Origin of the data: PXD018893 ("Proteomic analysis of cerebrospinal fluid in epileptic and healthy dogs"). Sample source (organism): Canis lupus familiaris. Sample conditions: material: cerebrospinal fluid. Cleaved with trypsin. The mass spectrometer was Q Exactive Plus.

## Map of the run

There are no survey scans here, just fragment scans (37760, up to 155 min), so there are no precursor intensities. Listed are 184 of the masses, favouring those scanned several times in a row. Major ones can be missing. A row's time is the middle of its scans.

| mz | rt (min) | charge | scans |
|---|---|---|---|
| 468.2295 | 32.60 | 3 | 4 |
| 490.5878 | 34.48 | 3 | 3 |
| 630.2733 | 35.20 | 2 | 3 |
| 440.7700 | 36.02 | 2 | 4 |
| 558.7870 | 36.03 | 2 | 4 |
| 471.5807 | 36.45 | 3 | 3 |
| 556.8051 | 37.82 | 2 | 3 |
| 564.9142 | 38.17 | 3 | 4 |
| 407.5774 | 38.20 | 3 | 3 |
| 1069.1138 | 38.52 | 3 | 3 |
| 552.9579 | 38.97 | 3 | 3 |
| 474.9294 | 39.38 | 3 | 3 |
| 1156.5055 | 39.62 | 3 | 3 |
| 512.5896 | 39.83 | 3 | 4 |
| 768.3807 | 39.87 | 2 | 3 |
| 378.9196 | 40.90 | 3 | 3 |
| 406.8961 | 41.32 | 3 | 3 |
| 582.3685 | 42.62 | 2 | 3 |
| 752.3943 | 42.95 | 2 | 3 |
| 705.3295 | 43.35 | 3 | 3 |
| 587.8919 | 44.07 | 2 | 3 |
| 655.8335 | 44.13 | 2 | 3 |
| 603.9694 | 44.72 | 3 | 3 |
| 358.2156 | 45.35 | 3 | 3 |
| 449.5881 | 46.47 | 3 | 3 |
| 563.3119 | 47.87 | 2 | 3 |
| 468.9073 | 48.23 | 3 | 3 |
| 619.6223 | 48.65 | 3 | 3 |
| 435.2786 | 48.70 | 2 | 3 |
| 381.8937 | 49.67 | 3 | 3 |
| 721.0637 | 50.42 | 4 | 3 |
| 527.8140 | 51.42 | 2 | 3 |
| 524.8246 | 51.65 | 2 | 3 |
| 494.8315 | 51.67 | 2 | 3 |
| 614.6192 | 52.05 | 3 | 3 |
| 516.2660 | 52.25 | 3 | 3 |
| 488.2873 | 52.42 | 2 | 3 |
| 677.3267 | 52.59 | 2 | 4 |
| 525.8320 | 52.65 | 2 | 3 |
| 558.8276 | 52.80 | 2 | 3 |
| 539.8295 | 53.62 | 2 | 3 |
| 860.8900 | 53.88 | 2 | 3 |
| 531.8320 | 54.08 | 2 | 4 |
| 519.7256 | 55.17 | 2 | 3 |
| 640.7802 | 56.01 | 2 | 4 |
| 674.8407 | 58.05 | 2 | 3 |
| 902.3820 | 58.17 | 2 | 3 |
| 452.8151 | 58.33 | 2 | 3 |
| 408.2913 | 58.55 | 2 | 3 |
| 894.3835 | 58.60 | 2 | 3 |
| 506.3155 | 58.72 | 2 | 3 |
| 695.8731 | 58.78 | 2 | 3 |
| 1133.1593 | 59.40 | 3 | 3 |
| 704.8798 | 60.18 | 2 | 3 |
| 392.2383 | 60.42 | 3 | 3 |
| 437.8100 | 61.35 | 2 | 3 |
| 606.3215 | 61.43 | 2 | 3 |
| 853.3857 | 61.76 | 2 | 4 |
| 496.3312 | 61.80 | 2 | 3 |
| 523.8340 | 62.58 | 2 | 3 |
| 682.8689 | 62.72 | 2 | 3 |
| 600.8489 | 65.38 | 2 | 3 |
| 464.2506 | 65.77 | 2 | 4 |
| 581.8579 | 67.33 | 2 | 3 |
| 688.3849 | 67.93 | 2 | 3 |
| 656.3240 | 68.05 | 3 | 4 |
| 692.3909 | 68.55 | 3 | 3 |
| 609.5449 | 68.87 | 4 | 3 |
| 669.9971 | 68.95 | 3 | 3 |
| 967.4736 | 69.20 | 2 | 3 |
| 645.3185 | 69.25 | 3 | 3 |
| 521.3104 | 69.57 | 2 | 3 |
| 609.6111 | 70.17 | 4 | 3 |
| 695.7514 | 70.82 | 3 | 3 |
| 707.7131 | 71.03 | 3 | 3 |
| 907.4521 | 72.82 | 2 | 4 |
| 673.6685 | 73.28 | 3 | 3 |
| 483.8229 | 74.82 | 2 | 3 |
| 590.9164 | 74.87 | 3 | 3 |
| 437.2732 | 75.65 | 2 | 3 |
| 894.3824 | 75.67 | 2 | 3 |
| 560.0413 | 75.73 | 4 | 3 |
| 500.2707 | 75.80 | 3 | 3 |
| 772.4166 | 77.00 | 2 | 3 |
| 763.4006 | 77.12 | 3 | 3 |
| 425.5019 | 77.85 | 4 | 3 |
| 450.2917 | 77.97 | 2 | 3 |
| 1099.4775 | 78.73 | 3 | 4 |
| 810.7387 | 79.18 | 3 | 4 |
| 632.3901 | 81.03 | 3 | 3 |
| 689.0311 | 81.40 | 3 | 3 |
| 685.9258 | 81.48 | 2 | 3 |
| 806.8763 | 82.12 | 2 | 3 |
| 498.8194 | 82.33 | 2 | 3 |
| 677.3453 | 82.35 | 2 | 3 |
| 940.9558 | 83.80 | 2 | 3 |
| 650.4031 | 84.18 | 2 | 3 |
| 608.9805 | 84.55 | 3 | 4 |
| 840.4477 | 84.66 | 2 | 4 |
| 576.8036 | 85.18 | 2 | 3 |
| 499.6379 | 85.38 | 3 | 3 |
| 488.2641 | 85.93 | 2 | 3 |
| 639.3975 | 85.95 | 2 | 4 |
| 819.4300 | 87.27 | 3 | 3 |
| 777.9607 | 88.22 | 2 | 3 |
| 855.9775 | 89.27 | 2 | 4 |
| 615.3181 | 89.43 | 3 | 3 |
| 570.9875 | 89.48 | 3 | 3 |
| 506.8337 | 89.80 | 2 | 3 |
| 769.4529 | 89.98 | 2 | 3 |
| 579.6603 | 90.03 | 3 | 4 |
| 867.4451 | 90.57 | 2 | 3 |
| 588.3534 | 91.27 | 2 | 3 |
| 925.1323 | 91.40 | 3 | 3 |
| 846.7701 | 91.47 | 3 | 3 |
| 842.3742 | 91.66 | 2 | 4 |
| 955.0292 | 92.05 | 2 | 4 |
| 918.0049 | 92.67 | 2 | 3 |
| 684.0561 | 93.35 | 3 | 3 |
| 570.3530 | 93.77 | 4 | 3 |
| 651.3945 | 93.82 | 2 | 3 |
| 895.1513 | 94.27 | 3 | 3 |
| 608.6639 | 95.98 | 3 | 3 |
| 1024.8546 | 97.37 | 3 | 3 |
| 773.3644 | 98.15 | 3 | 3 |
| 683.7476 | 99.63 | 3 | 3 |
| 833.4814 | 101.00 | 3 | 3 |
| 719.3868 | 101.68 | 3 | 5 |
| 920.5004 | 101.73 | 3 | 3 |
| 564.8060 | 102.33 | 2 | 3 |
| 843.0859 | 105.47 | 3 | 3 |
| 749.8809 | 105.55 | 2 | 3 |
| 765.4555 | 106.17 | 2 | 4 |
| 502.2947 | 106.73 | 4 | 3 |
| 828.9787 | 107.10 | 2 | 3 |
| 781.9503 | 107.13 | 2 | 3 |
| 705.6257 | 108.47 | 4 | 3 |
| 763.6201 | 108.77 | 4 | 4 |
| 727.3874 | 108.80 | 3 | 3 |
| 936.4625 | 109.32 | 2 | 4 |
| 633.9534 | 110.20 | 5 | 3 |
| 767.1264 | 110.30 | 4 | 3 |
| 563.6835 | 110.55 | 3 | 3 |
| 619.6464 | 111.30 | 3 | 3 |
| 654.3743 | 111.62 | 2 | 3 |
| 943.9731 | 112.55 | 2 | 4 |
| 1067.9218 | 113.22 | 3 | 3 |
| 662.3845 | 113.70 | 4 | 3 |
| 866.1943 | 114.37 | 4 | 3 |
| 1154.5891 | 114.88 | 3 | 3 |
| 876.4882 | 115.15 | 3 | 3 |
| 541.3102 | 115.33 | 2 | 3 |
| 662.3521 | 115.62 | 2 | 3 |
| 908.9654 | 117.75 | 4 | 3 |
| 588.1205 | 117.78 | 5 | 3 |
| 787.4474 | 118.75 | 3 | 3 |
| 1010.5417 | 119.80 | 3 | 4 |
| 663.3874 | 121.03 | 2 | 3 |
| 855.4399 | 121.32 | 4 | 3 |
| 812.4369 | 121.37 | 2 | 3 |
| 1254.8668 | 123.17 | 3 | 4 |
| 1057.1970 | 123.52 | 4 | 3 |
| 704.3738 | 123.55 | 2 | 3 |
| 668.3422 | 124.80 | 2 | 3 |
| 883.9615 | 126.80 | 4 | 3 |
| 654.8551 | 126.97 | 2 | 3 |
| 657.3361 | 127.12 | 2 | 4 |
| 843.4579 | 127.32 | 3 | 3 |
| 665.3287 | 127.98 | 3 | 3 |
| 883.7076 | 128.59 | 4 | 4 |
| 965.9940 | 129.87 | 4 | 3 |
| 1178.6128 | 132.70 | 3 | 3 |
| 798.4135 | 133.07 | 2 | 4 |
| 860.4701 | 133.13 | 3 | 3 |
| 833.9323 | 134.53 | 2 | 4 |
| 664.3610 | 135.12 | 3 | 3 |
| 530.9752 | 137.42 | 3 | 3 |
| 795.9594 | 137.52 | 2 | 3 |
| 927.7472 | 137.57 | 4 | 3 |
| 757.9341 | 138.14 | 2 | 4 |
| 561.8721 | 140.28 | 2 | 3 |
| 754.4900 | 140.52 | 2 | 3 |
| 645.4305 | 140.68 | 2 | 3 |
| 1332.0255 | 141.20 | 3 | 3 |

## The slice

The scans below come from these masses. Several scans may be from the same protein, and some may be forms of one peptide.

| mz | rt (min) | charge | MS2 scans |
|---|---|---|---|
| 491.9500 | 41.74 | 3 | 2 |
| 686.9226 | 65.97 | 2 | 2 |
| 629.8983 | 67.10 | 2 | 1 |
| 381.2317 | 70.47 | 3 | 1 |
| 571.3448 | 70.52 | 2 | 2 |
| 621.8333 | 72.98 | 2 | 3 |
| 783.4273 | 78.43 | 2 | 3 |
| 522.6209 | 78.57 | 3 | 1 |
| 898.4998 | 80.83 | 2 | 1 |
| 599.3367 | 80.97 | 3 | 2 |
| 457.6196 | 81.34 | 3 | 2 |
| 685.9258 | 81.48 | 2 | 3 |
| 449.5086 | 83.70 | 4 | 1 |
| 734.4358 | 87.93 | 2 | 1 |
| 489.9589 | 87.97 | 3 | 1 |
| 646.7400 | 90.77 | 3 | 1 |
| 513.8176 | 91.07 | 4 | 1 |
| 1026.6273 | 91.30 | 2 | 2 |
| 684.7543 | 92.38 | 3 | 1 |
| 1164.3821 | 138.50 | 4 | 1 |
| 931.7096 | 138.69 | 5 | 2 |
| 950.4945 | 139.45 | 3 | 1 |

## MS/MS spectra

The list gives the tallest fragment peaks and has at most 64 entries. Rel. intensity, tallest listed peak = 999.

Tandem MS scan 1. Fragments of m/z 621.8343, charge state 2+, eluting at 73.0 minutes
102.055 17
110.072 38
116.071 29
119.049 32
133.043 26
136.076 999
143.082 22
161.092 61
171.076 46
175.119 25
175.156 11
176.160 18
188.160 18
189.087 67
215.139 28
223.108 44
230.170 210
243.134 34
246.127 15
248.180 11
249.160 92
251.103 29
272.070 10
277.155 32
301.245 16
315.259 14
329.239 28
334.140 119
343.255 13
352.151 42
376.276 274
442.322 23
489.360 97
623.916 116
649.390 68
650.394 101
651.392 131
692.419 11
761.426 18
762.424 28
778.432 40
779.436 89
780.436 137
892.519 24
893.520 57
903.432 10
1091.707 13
Ion assignments:
* 376.28 = y1+ +K(tmt)
* 489.36 = y2+ +I
* 649.39 = y3+ +C(cam)
* 778.43 = y4+ +E
* 189.09 = b2+ +TS
* 352.15 = b3+ +Y
* 171.08 = b2-H2O+
* 334.14 = b3-H2O+
* 161.09 = a2+
* 215.14 = int(LE-CO)
* 223.11 = int(SY-CO)
* 243.13 = int(LE)
* 249.16 = int(YL-CO)
* 251.10 = int(SY)
* 277.16 = int(YL)
* 102.06 = imm. E
* 133.04 = imm. C(cam)
* 136.08 = imm. Y
* 230.17 = intact tag
Peptide call: TSYLEC(cam)IK(tmt)
Confidence in the match: 99%

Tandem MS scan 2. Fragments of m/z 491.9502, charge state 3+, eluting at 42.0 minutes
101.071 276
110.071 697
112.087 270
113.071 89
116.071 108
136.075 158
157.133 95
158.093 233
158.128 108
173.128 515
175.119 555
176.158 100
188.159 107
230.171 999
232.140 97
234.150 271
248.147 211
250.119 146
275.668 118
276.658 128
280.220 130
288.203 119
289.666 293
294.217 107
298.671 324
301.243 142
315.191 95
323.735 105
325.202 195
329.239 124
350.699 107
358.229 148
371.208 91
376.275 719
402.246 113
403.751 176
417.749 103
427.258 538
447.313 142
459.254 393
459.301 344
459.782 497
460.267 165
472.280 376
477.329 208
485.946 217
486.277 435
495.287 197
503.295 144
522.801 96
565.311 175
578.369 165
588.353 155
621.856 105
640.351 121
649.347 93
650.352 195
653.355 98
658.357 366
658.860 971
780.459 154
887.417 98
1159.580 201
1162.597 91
Ion assignments:
* 175.12 = y1+ +R
* 232.14 = y2+ +G
* 402.25 = y4+ +GL
* 503.30 = y5+ +T
* 640.35 = y6+ +H
* 887.42 = y8+ +SC(cam)
* 294.22 = b1++ +(tmt)-K(tmt)
* 417.75 = b3++ +SC(cam)
* 486.28 = b4++ +H
* 565.31 = b6++ +TG
* 621.86 = b7++ +L
* 158.09 = y1-NH3+
* 485.95 = parent-H2O+++
* 110.07 = imm. H
* 112.09 = imm. R-NH3
* 230.17 = intact tag
Peptide call: (tmt)-K(tmt)SC(cam)HTGLGR
Confidence in the match: 90%

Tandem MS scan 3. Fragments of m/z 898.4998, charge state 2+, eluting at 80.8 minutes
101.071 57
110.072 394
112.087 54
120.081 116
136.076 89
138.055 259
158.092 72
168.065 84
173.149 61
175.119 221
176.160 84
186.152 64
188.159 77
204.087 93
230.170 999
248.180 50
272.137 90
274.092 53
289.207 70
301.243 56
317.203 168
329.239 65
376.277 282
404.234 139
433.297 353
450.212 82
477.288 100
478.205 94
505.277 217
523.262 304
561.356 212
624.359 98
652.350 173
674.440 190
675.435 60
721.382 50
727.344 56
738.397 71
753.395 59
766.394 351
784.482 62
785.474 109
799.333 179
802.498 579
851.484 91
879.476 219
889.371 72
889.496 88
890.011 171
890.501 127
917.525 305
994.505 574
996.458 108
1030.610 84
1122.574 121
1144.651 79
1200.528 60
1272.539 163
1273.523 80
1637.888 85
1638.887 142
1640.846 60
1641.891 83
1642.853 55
Ion assignments:
* 376.28 = y1+ +K(tmt)
* 433.30 = y2+ +G
* 561.36 = y3+ +Q
* 674.44 = y4+ +L
* 802.50 = y5+ +Q
* 917.53 = y6+ +N(deam)
* 1030.61 = y7+ +L
* 1144.65 = y8+ +N
* 317.20 = b1+ +(tmt)-S
* 404.23 = b2+ +S
* 505.28 = b3+ +T
* 652.35 = b4+ +F
* 766.39 = b5+ +N
* 879.48 = b6+ +L
* 994.51 = b7+ +N(deam)
* 785.47 = y5-NH3+
* 289.21 = a1+
* 477.29 = a3+
* 624.36 = a4+
* 738.40 = a5+
* 851.48 = a6+
* 889.50 = parent-H2O++
* 101.07 = imm. Q
* 120.08 = imm. F
* 230.17 = intact tag
Peptide call: (tmt)-SSTFNLN(deam)QLQGK(tmt)
Confidence in the match: 99%

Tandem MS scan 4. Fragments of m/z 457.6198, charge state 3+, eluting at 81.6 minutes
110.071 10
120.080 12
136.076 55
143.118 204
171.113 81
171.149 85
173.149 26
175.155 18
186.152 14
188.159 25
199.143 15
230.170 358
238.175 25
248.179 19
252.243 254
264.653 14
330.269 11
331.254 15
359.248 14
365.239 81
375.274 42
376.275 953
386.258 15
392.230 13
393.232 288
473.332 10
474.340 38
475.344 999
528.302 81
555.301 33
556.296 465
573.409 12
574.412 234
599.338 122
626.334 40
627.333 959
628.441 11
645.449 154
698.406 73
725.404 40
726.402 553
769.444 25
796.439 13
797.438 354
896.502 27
Ion assignments:
* 376.28 = y1+ +K(tmt)
* 475.34 = y2+ +V
* 238.18 = y2++
* 574.41 = y3+ +V
* 645.45 = y4+ +A
* 393.23 = b1+ +(tmt)-Y
* 556.30 = b2+ +Y
* 627.33 = b3+ +A
* 726.40 = b4+ +V
* 797.44 = b5+ +A
* 896.50 = b6+ +V
* 359.25 = y1-NH3+
* 365.24 = a1+
* 528.30 = a2+
* 599.34 = a3+
* 698.41 = a4+
* 769.44 = a5+
* 143.12 = int(AV-CO)
* 171.11 = int(AV)
* 171.15 = int(VV-CO)
* 199.14 = int(VV)
* 136.08 = imm. Y
* 230.17 = intact tag
Peptide call: (tmt)-YYAVAVVK(tmt)
Confidence in the match: 99%

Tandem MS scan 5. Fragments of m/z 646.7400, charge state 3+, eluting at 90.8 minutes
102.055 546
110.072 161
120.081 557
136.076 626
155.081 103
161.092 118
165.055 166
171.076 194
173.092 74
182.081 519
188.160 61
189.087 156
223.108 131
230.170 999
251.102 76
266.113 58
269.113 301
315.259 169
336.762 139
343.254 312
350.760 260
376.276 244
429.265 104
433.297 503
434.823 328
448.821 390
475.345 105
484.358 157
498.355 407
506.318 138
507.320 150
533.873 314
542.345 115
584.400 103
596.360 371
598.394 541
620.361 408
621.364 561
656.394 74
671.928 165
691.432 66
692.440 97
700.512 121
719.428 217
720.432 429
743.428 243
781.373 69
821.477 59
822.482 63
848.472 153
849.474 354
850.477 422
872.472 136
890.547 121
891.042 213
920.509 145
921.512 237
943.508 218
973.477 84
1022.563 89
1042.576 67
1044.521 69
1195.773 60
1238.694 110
Ion assignments:
* 376.28 = y1+ +K(tmt)
* 433.30 = y2+ +G
* 596.36 = y3+ +Y
* 743.43 = y4+ +F
* 872.47 = y5+ +E
* 943.51 = y6+ +A
* 1042.58 = y7+ +V
* 1238.69 = y9+ +PV
* 343.25 = b1+ +(tmt)-L
* 700.51 = b2+ +K(tmt)
* 350.76 = b2++
* 448.82 = b4++ +PV
* 498.36 = b5++ +V
* 533.87 = b6++ +A
* 1195.77 = b7+ +E
* 598.39 = b7++
* 671.93 = b8++ +F
* 315.26 = a1+
* 102.06 = imm. E
* 120.08 = imm. F
* 136.08 = imm. Y
* 230.17 = intact tag
Peptide call: (tmt)-LK(tmt)PVVAEFYGK(tmt)
Confidence in the match: 99%

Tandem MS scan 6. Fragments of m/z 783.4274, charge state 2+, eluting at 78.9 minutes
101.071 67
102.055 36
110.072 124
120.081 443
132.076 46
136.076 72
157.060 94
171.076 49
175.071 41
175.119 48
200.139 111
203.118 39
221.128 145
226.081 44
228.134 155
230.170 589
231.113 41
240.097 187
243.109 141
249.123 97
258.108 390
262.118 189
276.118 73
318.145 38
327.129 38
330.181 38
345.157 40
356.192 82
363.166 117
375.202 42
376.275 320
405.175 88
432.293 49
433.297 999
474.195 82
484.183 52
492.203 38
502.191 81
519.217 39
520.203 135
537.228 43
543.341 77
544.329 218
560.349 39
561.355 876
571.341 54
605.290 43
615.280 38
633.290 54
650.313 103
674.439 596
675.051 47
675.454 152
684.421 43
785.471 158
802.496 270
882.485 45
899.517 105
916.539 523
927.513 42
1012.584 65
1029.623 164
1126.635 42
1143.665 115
Compared with scan 3, the neutral mass is about 230.14 Da lighter. Recurring here: that scan's y1+, y2+, y3+, y4+ and y5+.
Ion assignments:
* 376.28 = y1+ +K(tmt)
* 433.30 = y2+ +G
* 561.36 = y3+ +Q
* 674.44 = y4+ +L
* 802.50 = y5+ +Q
* 916.54 = y6+ +N
* 1029.62 = y7+ +L
* 1143.67 = y8+ +N
* 175.07 = b2+ +SS
* 276.12 = b3+ +T
* 537.23 = b5+ +FN
* 650.31 = b6+ +L
* 543.34 = y3-H2O+
* 544.33 = y3-NH3+
* 785.47 = y5-NH3+
* 899.52 = y6-NH3+
* 1126.64 = y8-NH3+
* 157.06 = b2-H2O+
* 258.11 = b3-H2O+
* 405.18 = b4-H2O+
* 519.22 = b5-H2O+
* 520.20 = b5-NH3+
* 633.29 = b6-NH3+
* 200.14 = int(NL-CO)
* 221.13 = int(TF-CO)
* 228.13 = int(NL)
* 231.11 = int(TF-H2O)
* 243.11 = int(NQ)
* 249.12 = int(TF)
* 262.12 = int(FN)
* 345.16 = int(TFN-H2O)
* 356.19 = int(LNQ)
* 363.17 = int(TFN)
* 375.20 = int(FNL)
* 101.07 = imm. Q
* 120.08 = imm. F
* 230.17 = intact tag
Peptide call: SSTFNLNQLQGK(tmt)
Confidence in the match: 99%

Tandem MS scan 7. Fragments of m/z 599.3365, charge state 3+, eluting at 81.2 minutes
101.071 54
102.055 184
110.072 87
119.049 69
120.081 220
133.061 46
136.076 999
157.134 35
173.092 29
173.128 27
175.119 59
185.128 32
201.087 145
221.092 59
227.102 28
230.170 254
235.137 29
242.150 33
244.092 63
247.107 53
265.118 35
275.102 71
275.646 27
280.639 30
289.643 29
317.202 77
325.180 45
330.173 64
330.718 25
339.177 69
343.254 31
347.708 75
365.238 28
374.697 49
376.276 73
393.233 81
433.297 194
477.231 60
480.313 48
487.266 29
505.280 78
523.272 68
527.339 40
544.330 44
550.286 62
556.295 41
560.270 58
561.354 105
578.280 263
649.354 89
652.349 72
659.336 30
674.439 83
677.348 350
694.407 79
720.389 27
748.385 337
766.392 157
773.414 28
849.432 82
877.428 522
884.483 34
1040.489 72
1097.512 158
The same neutral mass as scan 3, in a different charge state and at about the same time. Recurring here: that scan's b1+, b3+, b4+, b5+, y1+, y2+, y3+ and y4+.
Ion assignments:
* 376.28 = y1+ +K(tmt)
* 433.30 = y2+ +G
* 561.35 = y3+ +Q
* 674.44 = y4+ +L
* 317.20 = b1+ +(tmt)-S
* 505.28 = b3+ +ST
* 652.35 = b4+ +F
* 766.39 = b5+ +N
* 544.33 = y3-NH3+
* 487.27 = b3-H2O+
* 748.39 = b5-H2O+
* 101.07 = imm. Q
* 120.08 = imm. F
* 230.17 = intact tag
Peptide call: (tmt)-SSTFNLN(deam)QLQGK(tmt)
Confidence in the match: 80%
Could also be: (tmt)-SSTFNLNQ(deam)LQGK(tmt) 20%

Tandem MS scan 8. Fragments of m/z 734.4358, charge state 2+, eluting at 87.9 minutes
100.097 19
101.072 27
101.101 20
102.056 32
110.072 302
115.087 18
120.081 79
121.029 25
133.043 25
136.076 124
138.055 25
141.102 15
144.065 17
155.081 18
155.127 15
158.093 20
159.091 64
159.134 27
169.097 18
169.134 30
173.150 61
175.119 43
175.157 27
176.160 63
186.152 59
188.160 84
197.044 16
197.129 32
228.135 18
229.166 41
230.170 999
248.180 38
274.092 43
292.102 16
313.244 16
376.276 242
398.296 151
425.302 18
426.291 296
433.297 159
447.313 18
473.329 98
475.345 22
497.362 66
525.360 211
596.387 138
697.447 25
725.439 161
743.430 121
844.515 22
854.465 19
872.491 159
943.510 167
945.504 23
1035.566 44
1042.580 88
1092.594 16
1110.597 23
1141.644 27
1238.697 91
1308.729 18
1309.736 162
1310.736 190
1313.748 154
Compared with scan 5, the neutral mass is about 470.34 Da lighter. Shared peaks include scan 5's y1+, y2+, y4+, y6+ and y7+. Moved by the same mass: scan 5's b7+ to 725.44 (b5+ here).
Ion assignments:
* 376.28 = y1+ +K(tmt)
* 433.30 = y2+ +G
* 743.43 = y4+ +FY
* 943.51 = y6+ +AE
* 1042.58 = y7+ +V
* 1141.64 = y8+ +V
* 426.29 = b2+ +(tmt)-PV
* 525.36 = b3+ +V
* 725.44 = b5+ +AE
* 1035.57 = b7+ +FY
* 1092.59 = b8+ +G
* 854.47 = y5-H2O+
* 398.30 = a2+
* 497.36 = a3+
* 697.45 = a5+
* 102.06 = imm. E
* 120.08 = imm. F
* 136.08 = imm. Y
* 230.17 = intact tag
Peptide call: (tmt)-PVVAEFYGK(tmt)
Confidence in the match: 99%

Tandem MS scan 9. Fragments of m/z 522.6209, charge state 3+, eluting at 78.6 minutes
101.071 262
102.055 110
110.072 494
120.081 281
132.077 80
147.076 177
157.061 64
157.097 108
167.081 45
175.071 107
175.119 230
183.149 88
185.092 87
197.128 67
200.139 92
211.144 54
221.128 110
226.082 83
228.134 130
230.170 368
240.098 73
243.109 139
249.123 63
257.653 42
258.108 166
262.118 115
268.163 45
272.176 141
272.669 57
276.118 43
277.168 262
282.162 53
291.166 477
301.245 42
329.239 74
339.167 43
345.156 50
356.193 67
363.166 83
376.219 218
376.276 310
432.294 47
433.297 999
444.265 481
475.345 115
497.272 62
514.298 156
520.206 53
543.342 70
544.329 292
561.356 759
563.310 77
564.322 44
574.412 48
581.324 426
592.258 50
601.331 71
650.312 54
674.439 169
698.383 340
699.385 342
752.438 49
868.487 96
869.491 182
The same neutral mass as scan 6, in a different charge state and at about the same time. Shared peaks include that scan's b2+, b3+, b6+, y1+, y2+, y3+ and y4+.
Ion assignments:
* 376.28 = y1+ +K(tmt)
* 433.30 = y2+ +G
* 561.36 = y3+ +Q
* 674.44 = y4+ +L
* 175.07 = b2+ +SS
* 276.12 = b3+ +T
* 650.31 = b6+ +FNL
* 543.34 = y3-H2O+
* 544.33 = y3-NH3+
* 272.67 = y3-NH3++
* 157.06 = b2-H2O+
* 258.11 = b3-H2O+
* 520.21 = b5-NH3+
* 147.08 = a2+
* 345.16 = int(TFN-H2O)
* 356.19 = int(LNQ)
* 363.17 = int(TFN)
* 101.07 = imm. Q
* 120.08 = imm. F
* 230.17 = intact tag
Peptide call: SSTFNLNQLQGK(tmt)
Confidence in the match: 99%

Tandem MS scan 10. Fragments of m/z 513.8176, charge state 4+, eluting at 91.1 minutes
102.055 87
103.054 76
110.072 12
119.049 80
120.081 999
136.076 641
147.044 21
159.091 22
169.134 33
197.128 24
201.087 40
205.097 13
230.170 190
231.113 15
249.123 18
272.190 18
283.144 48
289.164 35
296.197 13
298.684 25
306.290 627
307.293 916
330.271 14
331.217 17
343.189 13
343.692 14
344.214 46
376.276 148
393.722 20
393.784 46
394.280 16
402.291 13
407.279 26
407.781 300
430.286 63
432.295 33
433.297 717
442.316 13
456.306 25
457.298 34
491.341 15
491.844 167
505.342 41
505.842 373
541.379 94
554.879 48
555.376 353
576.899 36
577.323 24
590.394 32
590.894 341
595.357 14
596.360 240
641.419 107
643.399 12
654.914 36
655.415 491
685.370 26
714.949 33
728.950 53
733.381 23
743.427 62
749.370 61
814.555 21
Compared with scan 5, the neutral mass is about 114.04 Da heavier. The peaks in common include scan 5's y1+, y2+, y3+ and y4+. Shifted by that mass, divided by the ion's charge: scan 5's b1+ to 457.30 (b2+ here), b2+ to 814.56 (b3+ here), b2++ to 407.78 (b3++ here), b4++ to 505.84 (b5++ here), b5++ to 555.38 (b6++ here).
Ion assignments:
* 376.28 = y1+ +K(tmt)
* 433.30 = y2+ +G
* 596.36 = y3+ +Y
* 298.68 = y3++
* 743.43 = y4+ +F
* 344.21 = b1+ +(tmt)-N
* 457.30 = b2+ +L
* 814.56 = b3+ +K(tmt)
* 407.78 = b3++
* 456.31 = b4++ +P
* 505.84 = b5++ +V
* 555.38 = b6++ +V
* 590.89 = b7++ +A
* 655.42 = b8++ +E
* 728.95 = b9++ +F
* 169.13 = int(PV-CO)
* 197.13 = int(PV)
* 201.09 = int(AE)
* 296.20 = int(PVV)
* 102.06 = imm. E
* 120.08 = imm. F
* 136.08 = imm. Y
* 230.17 = intact tag
Peptide call: (tmt)-NLK(tmt)PVVAEFYGK(tmt)
Confidence in the match: 99%

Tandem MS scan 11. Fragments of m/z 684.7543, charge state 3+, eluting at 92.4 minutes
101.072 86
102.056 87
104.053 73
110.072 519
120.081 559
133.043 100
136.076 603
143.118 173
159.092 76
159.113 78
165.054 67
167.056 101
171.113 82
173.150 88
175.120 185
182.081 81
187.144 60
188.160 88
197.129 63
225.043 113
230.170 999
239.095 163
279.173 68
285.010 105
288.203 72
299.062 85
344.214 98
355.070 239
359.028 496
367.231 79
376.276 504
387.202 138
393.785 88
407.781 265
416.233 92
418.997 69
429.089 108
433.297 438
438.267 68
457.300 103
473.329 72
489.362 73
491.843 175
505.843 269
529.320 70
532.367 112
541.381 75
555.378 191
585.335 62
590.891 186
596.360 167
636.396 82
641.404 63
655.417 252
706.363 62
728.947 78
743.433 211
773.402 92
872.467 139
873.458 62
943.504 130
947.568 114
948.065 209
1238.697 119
Same neutral mass as scan 10, at another charge. The peaks in common include scan 10's b6++, b7++, b8++, b9++, y1+, y2+, y3+ and y4+.
Ion assignments:
* 376.28 = y1+ +K(tmt)
* 433.30 = y2+ +G
* 596.36 = y3+ +Y
* 743.43 = y4+ +F
* 872.47 = y5+ +E
* 943.50 = y6+ +A
* 1238.70 = y9+ +PVV
* 344.21 = b1+ +(tmt)-N
* 457.30 = b2+ +L
* 407.78 = b3++ +K(tmt)
* 505.84 = b5++ +PV
* 555.38 = b6++ +V
* 590.89 = b7++ +A
* 655.42 = b8++ +E
* 728.95 = b9++ +F
* 143.12 = int(VA-CO)
* 171.11 = int(VA)
* 197.13 = int(PV)
* 367.23 = int(PVVA)
* 102.06 = imm. E
* 120.08 = imm. F
* 136.08 = imm. Y
* 230.17 = intact tag
Peptide call: (tmt)-NLK(tmt)PVVAEFYGK(tmt)
Confidence in the match: 99%

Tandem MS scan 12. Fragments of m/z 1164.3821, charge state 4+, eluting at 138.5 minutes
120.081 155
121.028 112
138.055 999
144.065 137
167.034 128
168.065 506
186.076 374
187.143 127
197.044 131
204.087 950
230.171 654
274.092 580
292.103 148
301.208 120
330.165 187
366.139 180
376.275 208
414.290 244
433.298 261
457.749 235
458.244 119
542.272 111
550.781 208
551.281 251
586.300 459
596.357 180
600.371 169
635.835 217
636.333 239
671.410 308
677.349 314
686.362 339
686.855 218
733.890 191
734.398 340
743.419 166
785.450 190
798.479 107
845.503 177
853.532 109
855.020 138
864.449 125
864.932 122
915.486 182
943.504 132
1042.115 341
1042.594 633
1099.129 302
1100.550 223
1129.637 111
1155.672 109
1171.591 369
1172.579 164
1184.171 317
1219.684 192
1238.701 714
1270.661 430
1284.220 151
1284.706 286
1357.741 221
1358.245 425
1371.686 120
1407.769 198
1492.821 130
Compared with scan 10, the neutral mass is about 2602.26 Da heavier. Recurring here: that scan's y1+, y2+, y3+ and y4+.
Ion assignments:
* 376.28 = y1+ +K(tmt)
* 433.30 = y2+ +G
* 596.36 = y3+ +Y
* 743.42 = y4+ +F
* 943.50 = y6+ +AE
* 1042.59 = y7+ +V
* 1238.70 = y9+ +PV
* 798.48 = y10++ +K(tmt)
* 855.02 = y11++ +L
* 1284.71 = y19++
* 1358.25 = y20++ +F
* 1407.77 = y21++ +V
* 1492.82 = y23++ +GL
* 301.21 = b1+ +(tmt)-A
* 414.29 = b2+ +I
* 600.37 = b3+ +W
* 671.41 = b4+ +A
* 785.45 = b5+ +N
* 1100.55 = b8+ +EAD
* 1171.59 = b9+ +A
* 1270.66 = b10+ +V
* 1371.69 = b11+ +T
* 330.17 = int(TLD)
* 120.08 = imm. F
* 230.17 = intact tag
Peptide call: (tmt)-AIWANEADAVTLDAGLVFEAGLNPYN(deam)LK(tmt)PVVAEFYGK(tmt)
Confidence in the match: 50%
Could also be: (tmt)-AIWANEADAVTLDAGLVFEAGLNPYNLK(tmt)PVVAEFYGK(tmt) picked at isotope +1 10%; (tmt)-AIWANEADAVTLDAGLVFEAGLN(deam)PYNLK(tmt)PVVAEFYGK(tmt) 5%

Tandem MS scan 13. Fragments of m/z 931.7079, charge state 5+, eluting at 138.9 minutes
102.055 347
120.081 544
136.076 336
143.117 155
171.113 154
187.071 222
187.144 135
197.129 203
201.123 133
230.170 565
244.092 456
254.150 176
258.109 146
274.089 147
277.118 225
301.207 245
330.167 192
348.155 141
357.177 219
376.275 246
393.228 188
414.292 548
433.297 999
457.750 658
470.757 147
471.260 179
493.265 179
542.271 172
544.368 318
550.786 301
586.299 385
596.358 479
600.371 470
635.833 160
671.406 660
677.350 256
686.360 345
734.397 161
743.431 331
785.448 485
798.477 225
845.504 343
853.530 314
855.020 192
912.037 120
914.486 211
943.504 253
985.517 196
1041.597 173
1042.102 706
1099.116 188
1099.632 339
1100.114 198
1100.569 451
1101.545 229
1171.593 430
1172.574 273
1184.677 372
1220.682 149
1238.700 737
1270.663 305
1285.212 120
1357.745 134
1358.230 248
Ion assignments:
* 376.28 = y1+ +K(tmt)
* 433.30 = y2+ +G
* 596.36 = y3+ +Y
* 743.43 = y4+ +F
* 943.50 = y6+ +AE
* 1238.70 = y9+ +PVV
* 798.48 = y10++ +K(tmt)
* 855.02 = y11++ +L
* 912.04 = y12++ +N
* 1042.10 = y14++ +PY
* 1099.12 = y15++ +N
* 1357.75 = y20++
* 301.21 = b1+ +(tmt)-A
* 414.29 = b2+ +I
* 600.37 = b3+ +W
* 671.41 = b4+ +A
* 785.45 = b5+ +N
* 914.49 = b6+ +E
* 985.52 = b7+ +A
* 1100.57 = b8+ +D
* 1171.59 = b9+ +A
* 1270.66 = b10+ +V
* 1220.68 = y9-H2O+
* 143.12 = int(AV-CO)
* 171.11 = int(AV)
* 187.07 = int(AD)
* 197.13 = int(PV)
* 201.12 = int(VT)
* 244.09 = int(NE)
* 258.11 = int(ADA)
* 277.12 = int(FE)
* 330.17 = int(TLD)
* 348.16 = int(FEA)
* 357.18 = int(ADAV)
* 845.50 = int(PYNLK(tmt))
* 102.06 = imm. E
* 120.08 = imm. F
* 136.08 = imm. Y
* 230.17 = intact tag
Peptide call: (tmt)-AIWANEADAVTLDAGLVFEAGLNPYNLK(tmt)PVVAEFYGK(tmt) picked at isotope +1
Confidence in the match: 40%
Could also be: (tmt)-AIWANEADAVTLDAGLVFEAGLN(deam)PYNLK(tmt)PVVAEFYGK(tmt) 35%

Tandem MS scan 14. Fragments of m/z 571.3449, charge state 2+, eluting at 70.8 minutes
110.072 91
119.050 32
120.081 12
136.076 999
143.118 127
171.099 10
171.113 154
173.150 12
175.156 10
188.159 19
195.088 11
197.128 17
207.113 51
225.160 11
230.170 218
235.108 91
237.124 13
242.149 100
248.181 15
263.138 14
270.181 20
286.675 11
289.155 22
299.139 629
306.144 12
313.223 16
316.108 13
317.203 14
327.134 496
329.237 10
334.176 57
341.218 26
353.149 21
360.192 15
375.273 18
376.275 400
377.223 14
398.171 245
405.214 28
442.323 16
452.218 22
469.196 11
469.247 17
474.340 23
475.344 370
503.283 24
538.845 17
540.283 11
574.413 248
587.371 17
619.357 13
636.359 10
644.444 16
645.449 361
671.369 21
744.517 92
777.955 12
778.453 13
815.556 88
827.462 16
Relative to scan 4, this peptide measures about 229.16 Da lighter. The peaks in common include scan 4's y1+, y2+, y3+ and y4+. Shifted by that mass: that scan's b2+ to 327.13, b3+ to 398.17.
Ion assignments:
* 376.28 = y1+ +K(tmt)
* 475.34 = y2+ +V
* 574.41 = y3+ +V
* 645.45 = y4+ +A
* 744.52 = y5+ +V
* 815.56 = y6+ +A
* 327.13 = b2+ +YY
* 398.17 = b3+ +A
* 299.14 = a2+
* 143.12 = int(AV-CO)
* 171.11 = int(AV)
* 207.11 = int(YA-CO)
* 235.11 = int(YA)
* 242.15 = int(AVA)
* 270.18 = int(VAV)
* 334.18 = int(YAV)
* 341.22 = int(AVAV)
* 405.21 = int(YAVA)
* 136.08 = imm. Y
* 230.17 = intact tag
Peptide call: YYAVAVVK(tmt)
Confidence in the match: 99%

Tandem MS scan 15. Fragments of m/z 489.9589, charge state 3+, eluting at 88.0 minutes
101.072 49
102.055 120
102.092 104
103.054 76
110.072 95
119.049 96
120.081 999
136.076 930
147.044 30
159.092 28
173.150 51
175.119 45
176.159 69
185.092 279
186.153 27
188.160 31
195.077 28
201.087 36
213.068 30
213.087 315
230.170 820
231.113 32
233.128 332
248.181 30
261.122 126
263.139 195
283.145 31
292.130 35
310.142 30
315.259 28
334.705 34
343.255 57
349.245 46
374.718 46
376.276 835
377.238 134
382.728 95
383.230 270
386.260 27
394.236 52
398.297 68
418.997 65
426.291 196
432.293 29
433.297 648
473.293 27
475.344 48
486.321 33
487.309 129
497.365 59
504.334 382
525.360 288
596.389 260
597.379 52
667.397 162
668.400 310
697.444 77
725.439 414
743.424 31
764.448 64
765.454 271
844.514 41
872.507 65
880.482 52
The same neutral mass as scan 8, at another charge and at about the same time. Recurring here: scan 8's b2+, b3+, b5+, y1+, y2+ and y4+.
Ion assignments:
* 376.28 = y1+ +K(tmt)
* 433.30 = y2+ +G
* 743.42 = y4+ +FY
* 426.29 = b2+ +(tmt)-PV
* 525.36 = b3+ +V
* 725.44 = b5+ +AE
* 872.51 = b6+ +F
* 398.30 = a2+
* 497.37 = a3+
* 697.44 = a5+
* 844.51 = a6+
* 201.09 = int(AE)
* 102.06 = imm. E
* 120.08 = imm. F
* 136.08 = imm. Y
* 230.17 = intact tag
Peptide call: (tmt)-PVVAEFYGK(tmt)
Confidence in the match: 99%

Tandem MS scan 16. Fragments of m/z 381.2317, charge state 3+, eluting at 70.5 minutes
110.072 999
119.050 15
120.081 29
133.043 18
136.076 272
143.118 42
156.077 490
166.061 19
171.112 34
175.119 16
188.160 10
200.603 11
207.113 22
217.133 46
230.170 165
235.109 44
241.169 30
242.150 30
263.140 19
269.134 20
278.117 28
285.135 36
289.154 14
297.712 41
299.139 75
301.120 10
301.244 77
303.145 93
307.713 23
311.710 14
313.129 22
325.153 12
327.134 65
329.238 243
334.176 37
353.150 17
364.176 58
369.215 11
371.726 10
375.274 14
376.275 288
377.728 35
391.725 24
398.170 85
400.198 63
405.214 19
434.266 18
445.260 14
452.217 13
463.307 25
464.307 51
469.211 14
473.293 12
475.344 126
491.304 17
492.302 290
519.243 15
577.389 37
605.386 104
The same neutral mass as scan 14, at another charge and at about the same time. Recurring here: that scan's b2+, b3+, y1+ and y2+.
Ion assignments:
* 376.28 = y1+ +K(tmt)
* 475.34 = y2+ +V
* 327.13 = b2+ +YY
* 398.17 = b3+ +A
* 299.14 = a2+
* 242.15 = int(AVA)
* 334.18 = int(YAV)
* 405.21 = int(YAVA)
* 136.08 = imm. Y
* 230.17 = intact tag
Peptide call: YYAVAVVK(tmt)
Confidence in the match: 95%

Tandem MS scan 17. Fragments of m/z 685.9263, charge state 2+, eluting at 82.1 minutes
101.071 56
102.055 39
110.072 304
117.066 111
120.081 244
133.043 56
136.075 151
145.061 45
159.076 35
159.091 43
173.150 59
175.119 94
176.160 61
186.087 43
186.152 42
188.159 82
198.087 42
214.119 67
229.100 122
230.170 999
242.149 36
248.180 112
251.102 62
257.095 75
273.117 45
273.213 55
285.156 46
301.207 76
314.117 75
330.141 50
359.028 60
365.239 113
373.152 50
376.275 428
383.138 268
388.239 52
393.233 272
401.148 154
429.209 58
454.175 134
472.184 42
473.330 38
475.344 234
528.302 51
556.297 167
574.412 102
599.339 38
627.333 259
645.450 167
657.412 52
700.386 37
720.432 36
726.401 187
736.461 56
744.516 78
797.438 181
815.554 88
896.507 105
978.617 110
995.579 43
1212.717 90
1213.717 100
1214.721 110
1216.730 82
Same neutral mass as scan 4, at another charge and at about the same time. The peaks in common include scan 4's b3+, b4+, b5+, b6+, y1+, y2+, y3+ and y4+.
Ion assignments:
* 376.28 = y1+ +K(tmt)
* 475.34 = y2+ +V
* 574.41 = y3+ +V
* 645.45 = y4+ +A
* 744.52 = y5+ +V
* 815.55 = y6+ +A
* 978.62 = y7+ +Y
* 393.23 = b1+ +(tmt)-Y
* 556.30 = b2+ +Y
* 627.33 = b3+ +A
* 726.40 = b4+ +V
* 797.44 = b5+ +A
* 896.51 = b6+ +V
* 995.58 = b7+ +V
* 365.24 = a1+
* 528.30 = a2+
* 599.34 = a3+
* 242.15 = int(AVA)
* 136.08 = imm. Y
* 230.17 = intact tag
Peptide call: (tmt)-YYAVAVVK(tmt)
Confidence in the match: 99%

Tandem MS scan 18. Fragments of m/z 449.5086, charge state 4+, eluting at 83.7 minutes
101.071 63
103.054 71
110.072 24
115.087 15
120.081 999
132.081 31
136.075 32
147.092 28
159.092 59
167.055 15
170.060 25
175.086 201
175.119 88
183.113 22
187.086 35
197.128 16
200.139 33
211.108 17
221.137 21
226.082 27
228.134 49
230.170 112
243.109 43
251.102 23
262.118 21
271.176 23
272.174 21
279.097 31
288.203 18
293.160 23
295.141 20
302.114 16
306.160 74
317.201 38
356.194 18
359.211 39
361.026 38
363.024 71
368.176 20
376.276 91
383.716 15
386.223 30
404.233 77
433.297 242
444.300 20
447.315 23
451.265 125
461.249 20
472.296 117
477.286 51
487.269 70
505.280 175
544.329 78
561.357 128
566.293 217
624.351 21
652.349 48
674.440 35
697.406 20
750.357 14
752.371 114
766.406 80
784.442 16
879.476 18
Compared with scan 9, the neutral mass is about 229.16 Da heavier. Recurring here: that scan's y1+, y2+, y3+ and y4+. Moved by the same mass: that scan's b2+ to 404.23, b3+ to 505.28, b6+ to 879.48.
Ion assignments:
* 376.28 = y1+ +K(tmt)
* 433.30 = y2+ +G
* 561.36 = y3+ +Q
* 674.44 = y4+ +L
* 317.20 = b1+ +(tmt)-S
* 404.23 = b2+ +S
* 505.28 = b3+ +T
* 652.35 = b4+ +F
* 879.48 = b6+ +NL
* 544.33 = y3-NH3+
* 386.22 = b2-H2O+
* 487.27 = b3-H2O+
* 477.29 = a3+
* 624.35 = a4+
* 200.14 = int(NL-CO)
* 228.13 = int(NL)
* 243.11 = int(NQ)
* 262.12 = int(FN)
* 356.19 = int(LNQ)
* 101.07 = imm. Q
* 120.08 = imm. F
* 230.17 = intact tag
Peptide call: (tmt)-SSTFNLNQLQGK(tmt)
Confidence in the match: 99%

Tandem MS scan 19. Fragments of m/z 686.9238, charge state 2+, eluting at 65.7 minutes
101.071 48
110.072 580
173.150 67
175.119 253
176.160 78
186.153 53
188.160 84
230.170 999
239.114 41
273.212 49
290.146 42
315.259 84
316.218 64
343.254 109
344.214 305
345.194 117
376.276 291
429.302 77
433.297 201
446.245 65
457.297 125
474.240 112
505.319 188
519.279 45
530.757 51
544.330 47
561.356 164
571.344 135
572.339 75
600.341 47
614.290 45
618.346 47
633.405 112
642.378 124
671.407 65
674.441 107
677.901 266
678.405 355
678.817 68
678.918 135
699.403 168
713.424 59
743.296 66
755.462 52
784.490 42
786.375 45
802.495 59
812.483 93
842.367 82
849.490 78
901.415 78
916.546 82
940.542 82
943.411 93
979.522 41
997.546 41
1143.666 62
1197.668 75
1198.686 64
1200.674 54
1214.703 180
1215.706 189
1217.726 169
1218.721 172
Relative to scan 6, the neutral mass is about 193.01 Da lighter. The peaks in common include scan 6's y1+, y2+, y3+, y4+, y5+ and y6+. Moved by the same mass: scan 6's b5+ to 344.21 (b1+ here), b6+ to 457.30 (b2+ here).
Ion assignments:
* 376.28 = y1+ +K(tmt)
* 433.30 = y2+ +G
* 561.36 = y3+ +Q
* 674.44 = y4+ +L
* 802.50 = y5+ +Q
* 916.55 = y6+ +N
* 344.21 = b1+ +(tmt)-N
* 457.30 = b2+ +L
* 571.34 = b3+ +N
* 699.40 = b4+ +Q
* 812.48 = b5+ +L
* 940.54 = b6+ +Q
* 544.33 = y3-NH3+
* 316.22 = a1+
* 429.30 = a2+
* 671.41 = a4+
* 784.49 = a5+
* 678.41 = parent-NH3++
* 101.07 = imm. Q
* 230.17 = intact tag
Peptide call: (tmt)-NLNQLQGK(tmt)
Confidence in the match: 90%

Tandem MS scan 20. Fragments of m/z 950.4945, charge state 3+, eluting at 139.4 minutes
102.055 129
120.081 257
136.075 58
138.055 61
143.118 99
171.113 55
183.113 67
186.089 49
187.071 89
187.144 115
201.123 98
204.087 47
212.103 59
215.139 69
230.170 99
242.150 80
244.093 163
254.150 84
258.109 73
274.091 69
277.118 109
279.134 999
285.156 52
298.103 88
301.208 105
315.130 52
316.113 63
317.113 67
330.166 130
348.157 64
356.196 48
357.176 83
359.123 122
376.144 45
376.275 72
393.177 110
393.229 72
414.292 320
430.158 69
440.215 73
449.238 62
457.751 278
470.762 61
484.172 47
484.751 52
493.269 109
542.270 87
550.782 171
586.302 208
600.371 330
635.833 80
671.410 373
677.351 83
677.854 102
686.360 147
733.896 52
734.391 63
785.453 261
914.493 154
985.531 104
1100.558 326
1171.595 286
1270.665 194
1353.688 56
Ion assignments:
* 279.13 = y2+ +PY
* 393.18 = y3+ +N
* 301.21 = b1+ +(tmt)-A
* 414.29 = b2+ +I
* 600.37 = b3+ +W
* 671.41 = b4+ +A
* 785.45 = b5+ +N
* 914.49 = b6+ +E
* 985.53 = b7+ +A
* 1100.56 = b8+ +D
* 1171.60 = b9+ +A
* 1270.67 = b10+ +V
* 143.12 = int(AV-CO)
* 171.11 = int(AV)
* 183.11 = int(VT-H2O)
* 186.09 = int(AN)
* 187.07 = int(AD)
* 187.14 = int(TL-CO)
* 201.12 = int(VT)
* 212.10 = int(NP)
* 215.14 = int(TL)
* 242.15 = int(AGL)
* 244.09 = int(NE)
* 258.11 = int(ADA)
* 277.12 = int(FE)
* 285.16 = int(GLN)
* 298.10 = int(EAD-H2O)
* 315.13 = int(ANE)
* 316.11 = int(EAD)
* 330.17 = int(TLD)
* 348.16 = int(FEA)
* 357.18 = int(ADAV)
* 430.16 = int(NEAD)
* 102.06 = imm. E
* 120.08 = imm. F
* 136.08 = imm. Y
* 230.17 = intact tag
Peptide call: (tmt)-AIWANEADAVTLDAGLVFEAGLNPY
Confidence in the match: 99%

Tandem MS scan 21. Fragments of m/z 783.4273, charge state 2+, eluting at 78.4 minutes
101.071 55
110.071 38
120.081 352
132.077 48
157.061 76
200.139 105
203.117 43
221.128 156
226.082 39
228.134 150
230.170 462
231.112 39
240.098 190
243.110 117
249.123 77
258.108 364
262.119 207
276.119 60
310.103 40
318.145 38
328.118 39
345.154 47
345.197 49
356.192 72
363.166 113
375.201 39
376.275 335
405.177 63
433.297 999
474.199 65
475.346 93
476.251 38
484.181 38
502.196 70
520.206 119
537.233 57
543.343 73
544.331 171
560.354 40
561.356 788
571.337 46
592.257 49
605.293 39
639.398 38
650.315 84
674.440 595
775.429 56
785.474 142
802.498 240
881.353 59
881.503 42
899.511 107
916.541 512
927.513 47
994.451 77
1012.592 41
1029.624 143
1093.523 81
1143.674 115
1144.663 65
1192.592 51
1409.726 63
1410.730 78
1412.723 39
The same precursor as scan 6. The peaks in common include scan 6's y1+, y2+, y3+, y4+, y5+, y6+, y7+ and y8+.
Ion assignments:
* 376.28 = y1+ +K(tmt)
* 433.30 = y2+ +G
* 561.36 = y3+ +Q
* 674.44 = y4+ +L
* 802.50 = y5+ +Q
* 916.54 = y6+ +N
* 1029.62 = y7+ +L
* 1143.67 = y8+ +N
* 276.12 = b3+ +SST
* 537.23 = b5+ +FN
* 650.32 = b6+ +L
* 543.34 = y3-H2O+
* 544.33 = y3-NH3+
* 785.47 = y5-NH3+
* 899.51 = y6-NH3+
* 1012.59 = y7-NH3+
* 157.06 = b2-H2O+
* 258.11 = b3-H2O+
* 405.18 = b4-H2O+
* 520.21 = b5-NH3+
* 200.14 = int(NL-CO)
* 221.13 = int(TF-CO)
* 228.13 = int(NL)
* 231.11 = int(TF-H2O)
* 243.11 = int(NQ)
* 249.12 = int(TF)
* 262.12 = int(FN)
* 345.15 = int(TFN-H2O)
* 356.19 = int(LNQ)
* 363.17 = int(TFN)
* 375.20 = int(FNL)
* 476.25 = int(TFNL)
* 101.07 = imm. Q
* 120.08 = imm. F
* 230.17 = intact tag
Peptide call: SSTFNLNQLQGK(tmt)
Confidence in the match: 99%

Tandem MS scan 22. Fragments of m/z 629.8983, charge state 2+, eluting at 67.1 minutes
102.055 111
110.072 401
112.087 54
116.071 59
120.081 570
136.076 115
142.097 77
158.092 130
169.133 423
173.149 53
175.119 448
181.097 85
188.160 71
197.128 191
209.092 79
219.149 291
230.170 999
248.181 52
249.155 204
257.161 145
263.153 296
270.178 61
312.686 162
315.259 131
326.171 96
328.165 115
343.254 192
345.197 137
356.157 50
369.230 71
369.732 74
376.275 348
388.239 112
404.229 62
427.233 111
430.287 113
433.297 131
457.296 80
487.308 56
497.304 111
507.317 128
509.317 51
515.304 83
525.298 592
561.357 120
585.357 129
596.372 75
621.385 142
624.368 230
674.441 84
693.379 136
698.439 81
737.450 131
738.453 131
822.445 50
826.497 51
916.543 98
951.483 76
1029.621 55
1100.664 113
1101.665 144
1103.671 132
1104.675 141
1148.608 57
Against scan 19, this peptide measures about 114.05 Da lighter. The peaks in common include scan 19's y1+, y2+, y3+, y4+ and y6+. Moved by the same mass: that scan's b2+ to 343.25 (b1+ here), b3+ to 457.30 (b2+ here), b4+ to 585.36 (b3+ here), b5+ to 698.44 (b4+ here), b6+ to 826.50 (b5+ here).
Ion assignments:
* 376.28 = y1+ +K(tmt)
* 433.30 = y2+ +G
* 561.36 = y3+ +Q
* 674.44 = y4+ +L
* 916.54 = y6+ +NQ
* 343.25 = b1+ +(tmt)-L
* 457.30 = b2+ +N
* 585.36 = b3+ +Q
* 698.44 = b4+ +L
* 826.50 = b5+ +Q
* 315.26 = a1+
* 621.39 = parent-NH3++
* 230.17 = intact tag
Peptide call: (tmt)-LNQLQGK(tmt)
Confidence in the match: 99%

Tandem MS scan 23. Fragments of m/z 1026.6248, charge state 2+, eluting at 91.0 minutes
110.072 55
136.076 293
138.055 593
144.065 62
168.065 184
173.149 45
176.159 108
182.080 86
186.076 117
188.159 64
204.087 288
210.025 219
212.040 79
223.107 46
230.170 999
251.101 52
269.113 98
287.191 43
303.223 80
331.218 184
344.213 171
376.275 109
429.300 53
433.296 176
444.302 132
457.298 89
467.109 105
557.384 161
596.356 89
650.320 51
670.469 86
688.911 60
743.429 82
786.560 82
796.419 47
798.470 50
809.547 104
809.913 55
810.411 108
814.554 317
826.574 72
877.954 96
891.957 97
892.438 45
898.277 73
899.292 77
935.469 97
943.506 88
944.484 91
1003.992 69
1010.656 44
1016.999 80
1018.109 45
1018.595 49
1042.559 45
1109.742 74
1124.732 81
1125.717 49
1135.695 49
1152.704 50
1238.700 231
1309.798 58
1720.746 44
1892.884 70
Same neutral mass as scan 11, at another charge. Shared peaks include scan 11's b1+, b2+, y1+, y2+, y3+, y4+, y6+ and y9+.
Ion assignments:
* 376.28 = y1+ +K(tmt)
* 433.30 = y2+ +G
* 596.36 = y3+ +Y
* 743.43 = y4+ +F
* 943.51 = y6+ +AE
* 1042.56 = y7+ +V
* 1238.70 = y9+ +PV
* 798.47 = y10++ +K(tmt)
* 344.21 = b1+ +(tmt)-N
* 457.30 = b2+ +L
* 814.55 = b3+ +K(tmt)
* 1109.74 = b6+ +PVV
* 429.30 = a2+
* 786.56 = a3+
* 1018.11 = parent-NH3++
* 136.08 = imm. Y
* 230.17 = intact tag
Peptide call: (tmt)-NLK(tmt)PVVAEFYGK(tmt)
Confidence in the match: 99%

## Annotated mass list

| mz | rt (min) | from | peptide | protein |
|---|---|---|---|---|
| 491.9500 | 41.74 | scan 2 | (tmt)-K(tmt)SC(cam)HTGLGR | INHCA |
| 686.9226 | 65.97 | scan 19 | (tmt)-NLNQLQGK(tmt) | INHCA |
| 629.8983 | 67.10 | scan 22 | (tmt)-LNQLQGK(tmt) | INHCA |
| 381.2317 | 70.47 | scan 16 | YYAVAVVK(tmt) | INHCA |
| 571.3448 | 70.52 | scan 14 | YYAVAVVK(tmt) | INHCA |
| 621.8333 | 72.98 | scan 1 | TSYLEC(cam)IK(tmt) | INHCA |
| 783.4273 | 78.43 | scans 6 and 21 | SSTFNLNQLQGK(tmt) | INHCA |
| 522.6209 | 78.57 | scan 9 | SSTFNLNQLQGK(tmt) | INHCA |
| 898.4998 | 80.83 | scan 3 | (tmt)-SSTFNLN(deam)QLQGK(tmt) | INHCA |
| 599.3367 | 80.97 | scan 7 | (tmt)-SSTFNLN(deam)QLQGK(tmt) (site uncertain) | INHCA |
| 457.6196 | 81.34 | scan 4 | (tmt)-YYAVAVVK(tmt) | INHCA |
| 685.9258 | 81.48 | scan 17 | (tmt)-YYAVAVVK(tmt) | INHCA |
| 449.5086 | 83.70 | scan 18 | (tmt)-SSTFNLNQLQGK(tmt) | INHCA |
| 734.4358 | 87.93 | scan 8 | (tmt)-PVVAEFYGK(tmt) | INHCA |
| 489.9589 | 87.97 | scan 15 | (tmt)-PVVAEFYGK(tmt) | INHCA |
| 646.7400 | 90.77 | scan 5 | (tmt)-LK(tmt)PVVAEFYGK(tmt) | INHCA |
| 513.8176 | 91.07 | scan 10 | (tmt)-NLK(tmt)PVVAEFYGK(tmt) | INHCA |
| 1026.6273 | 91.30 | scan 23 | (tmt)-NLK(tmt)PVVAEFYGK(tmt) | INHCA |
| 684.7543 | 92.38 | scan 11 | (tmt)-NLK(tmt)PVVAEFYGK(tmt) | INHCA |
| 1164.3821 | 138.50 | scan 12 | (tmt)-AIWANEADAVTLDAGLVFEAGLNPYN(deam)LK(tmt)PVVAEFYGK(tmt) (uncertain) | INHCA, if the peptide is right |
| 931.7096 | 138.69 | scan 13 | (tmt)-AIWANEADAVTLDAGLVFEAGLNPYNLK(tmt)PVVAEFYGK(tmt) picked at isotope +1 (only a guess) | INHCA, if the peptide is right |
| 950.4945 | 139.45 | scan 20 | (tmt)-AIWANEADAVTLDAGLVFEAGLNPY | INHCA |

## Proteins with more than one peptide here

- Scans 1, 2, 3, 4, 5, 6, 7, 8, 9, 10, 11, 14, 15, 16, 17, 18, 19, 20, 21, 22 and 23: 10 peptides of Serotransferrin (INHCA, A0A8C0TKF4). These scans cover residues 113-157, 163-170 and 172-192 of its 756 residues. Scans 12 and 13 may belong here too.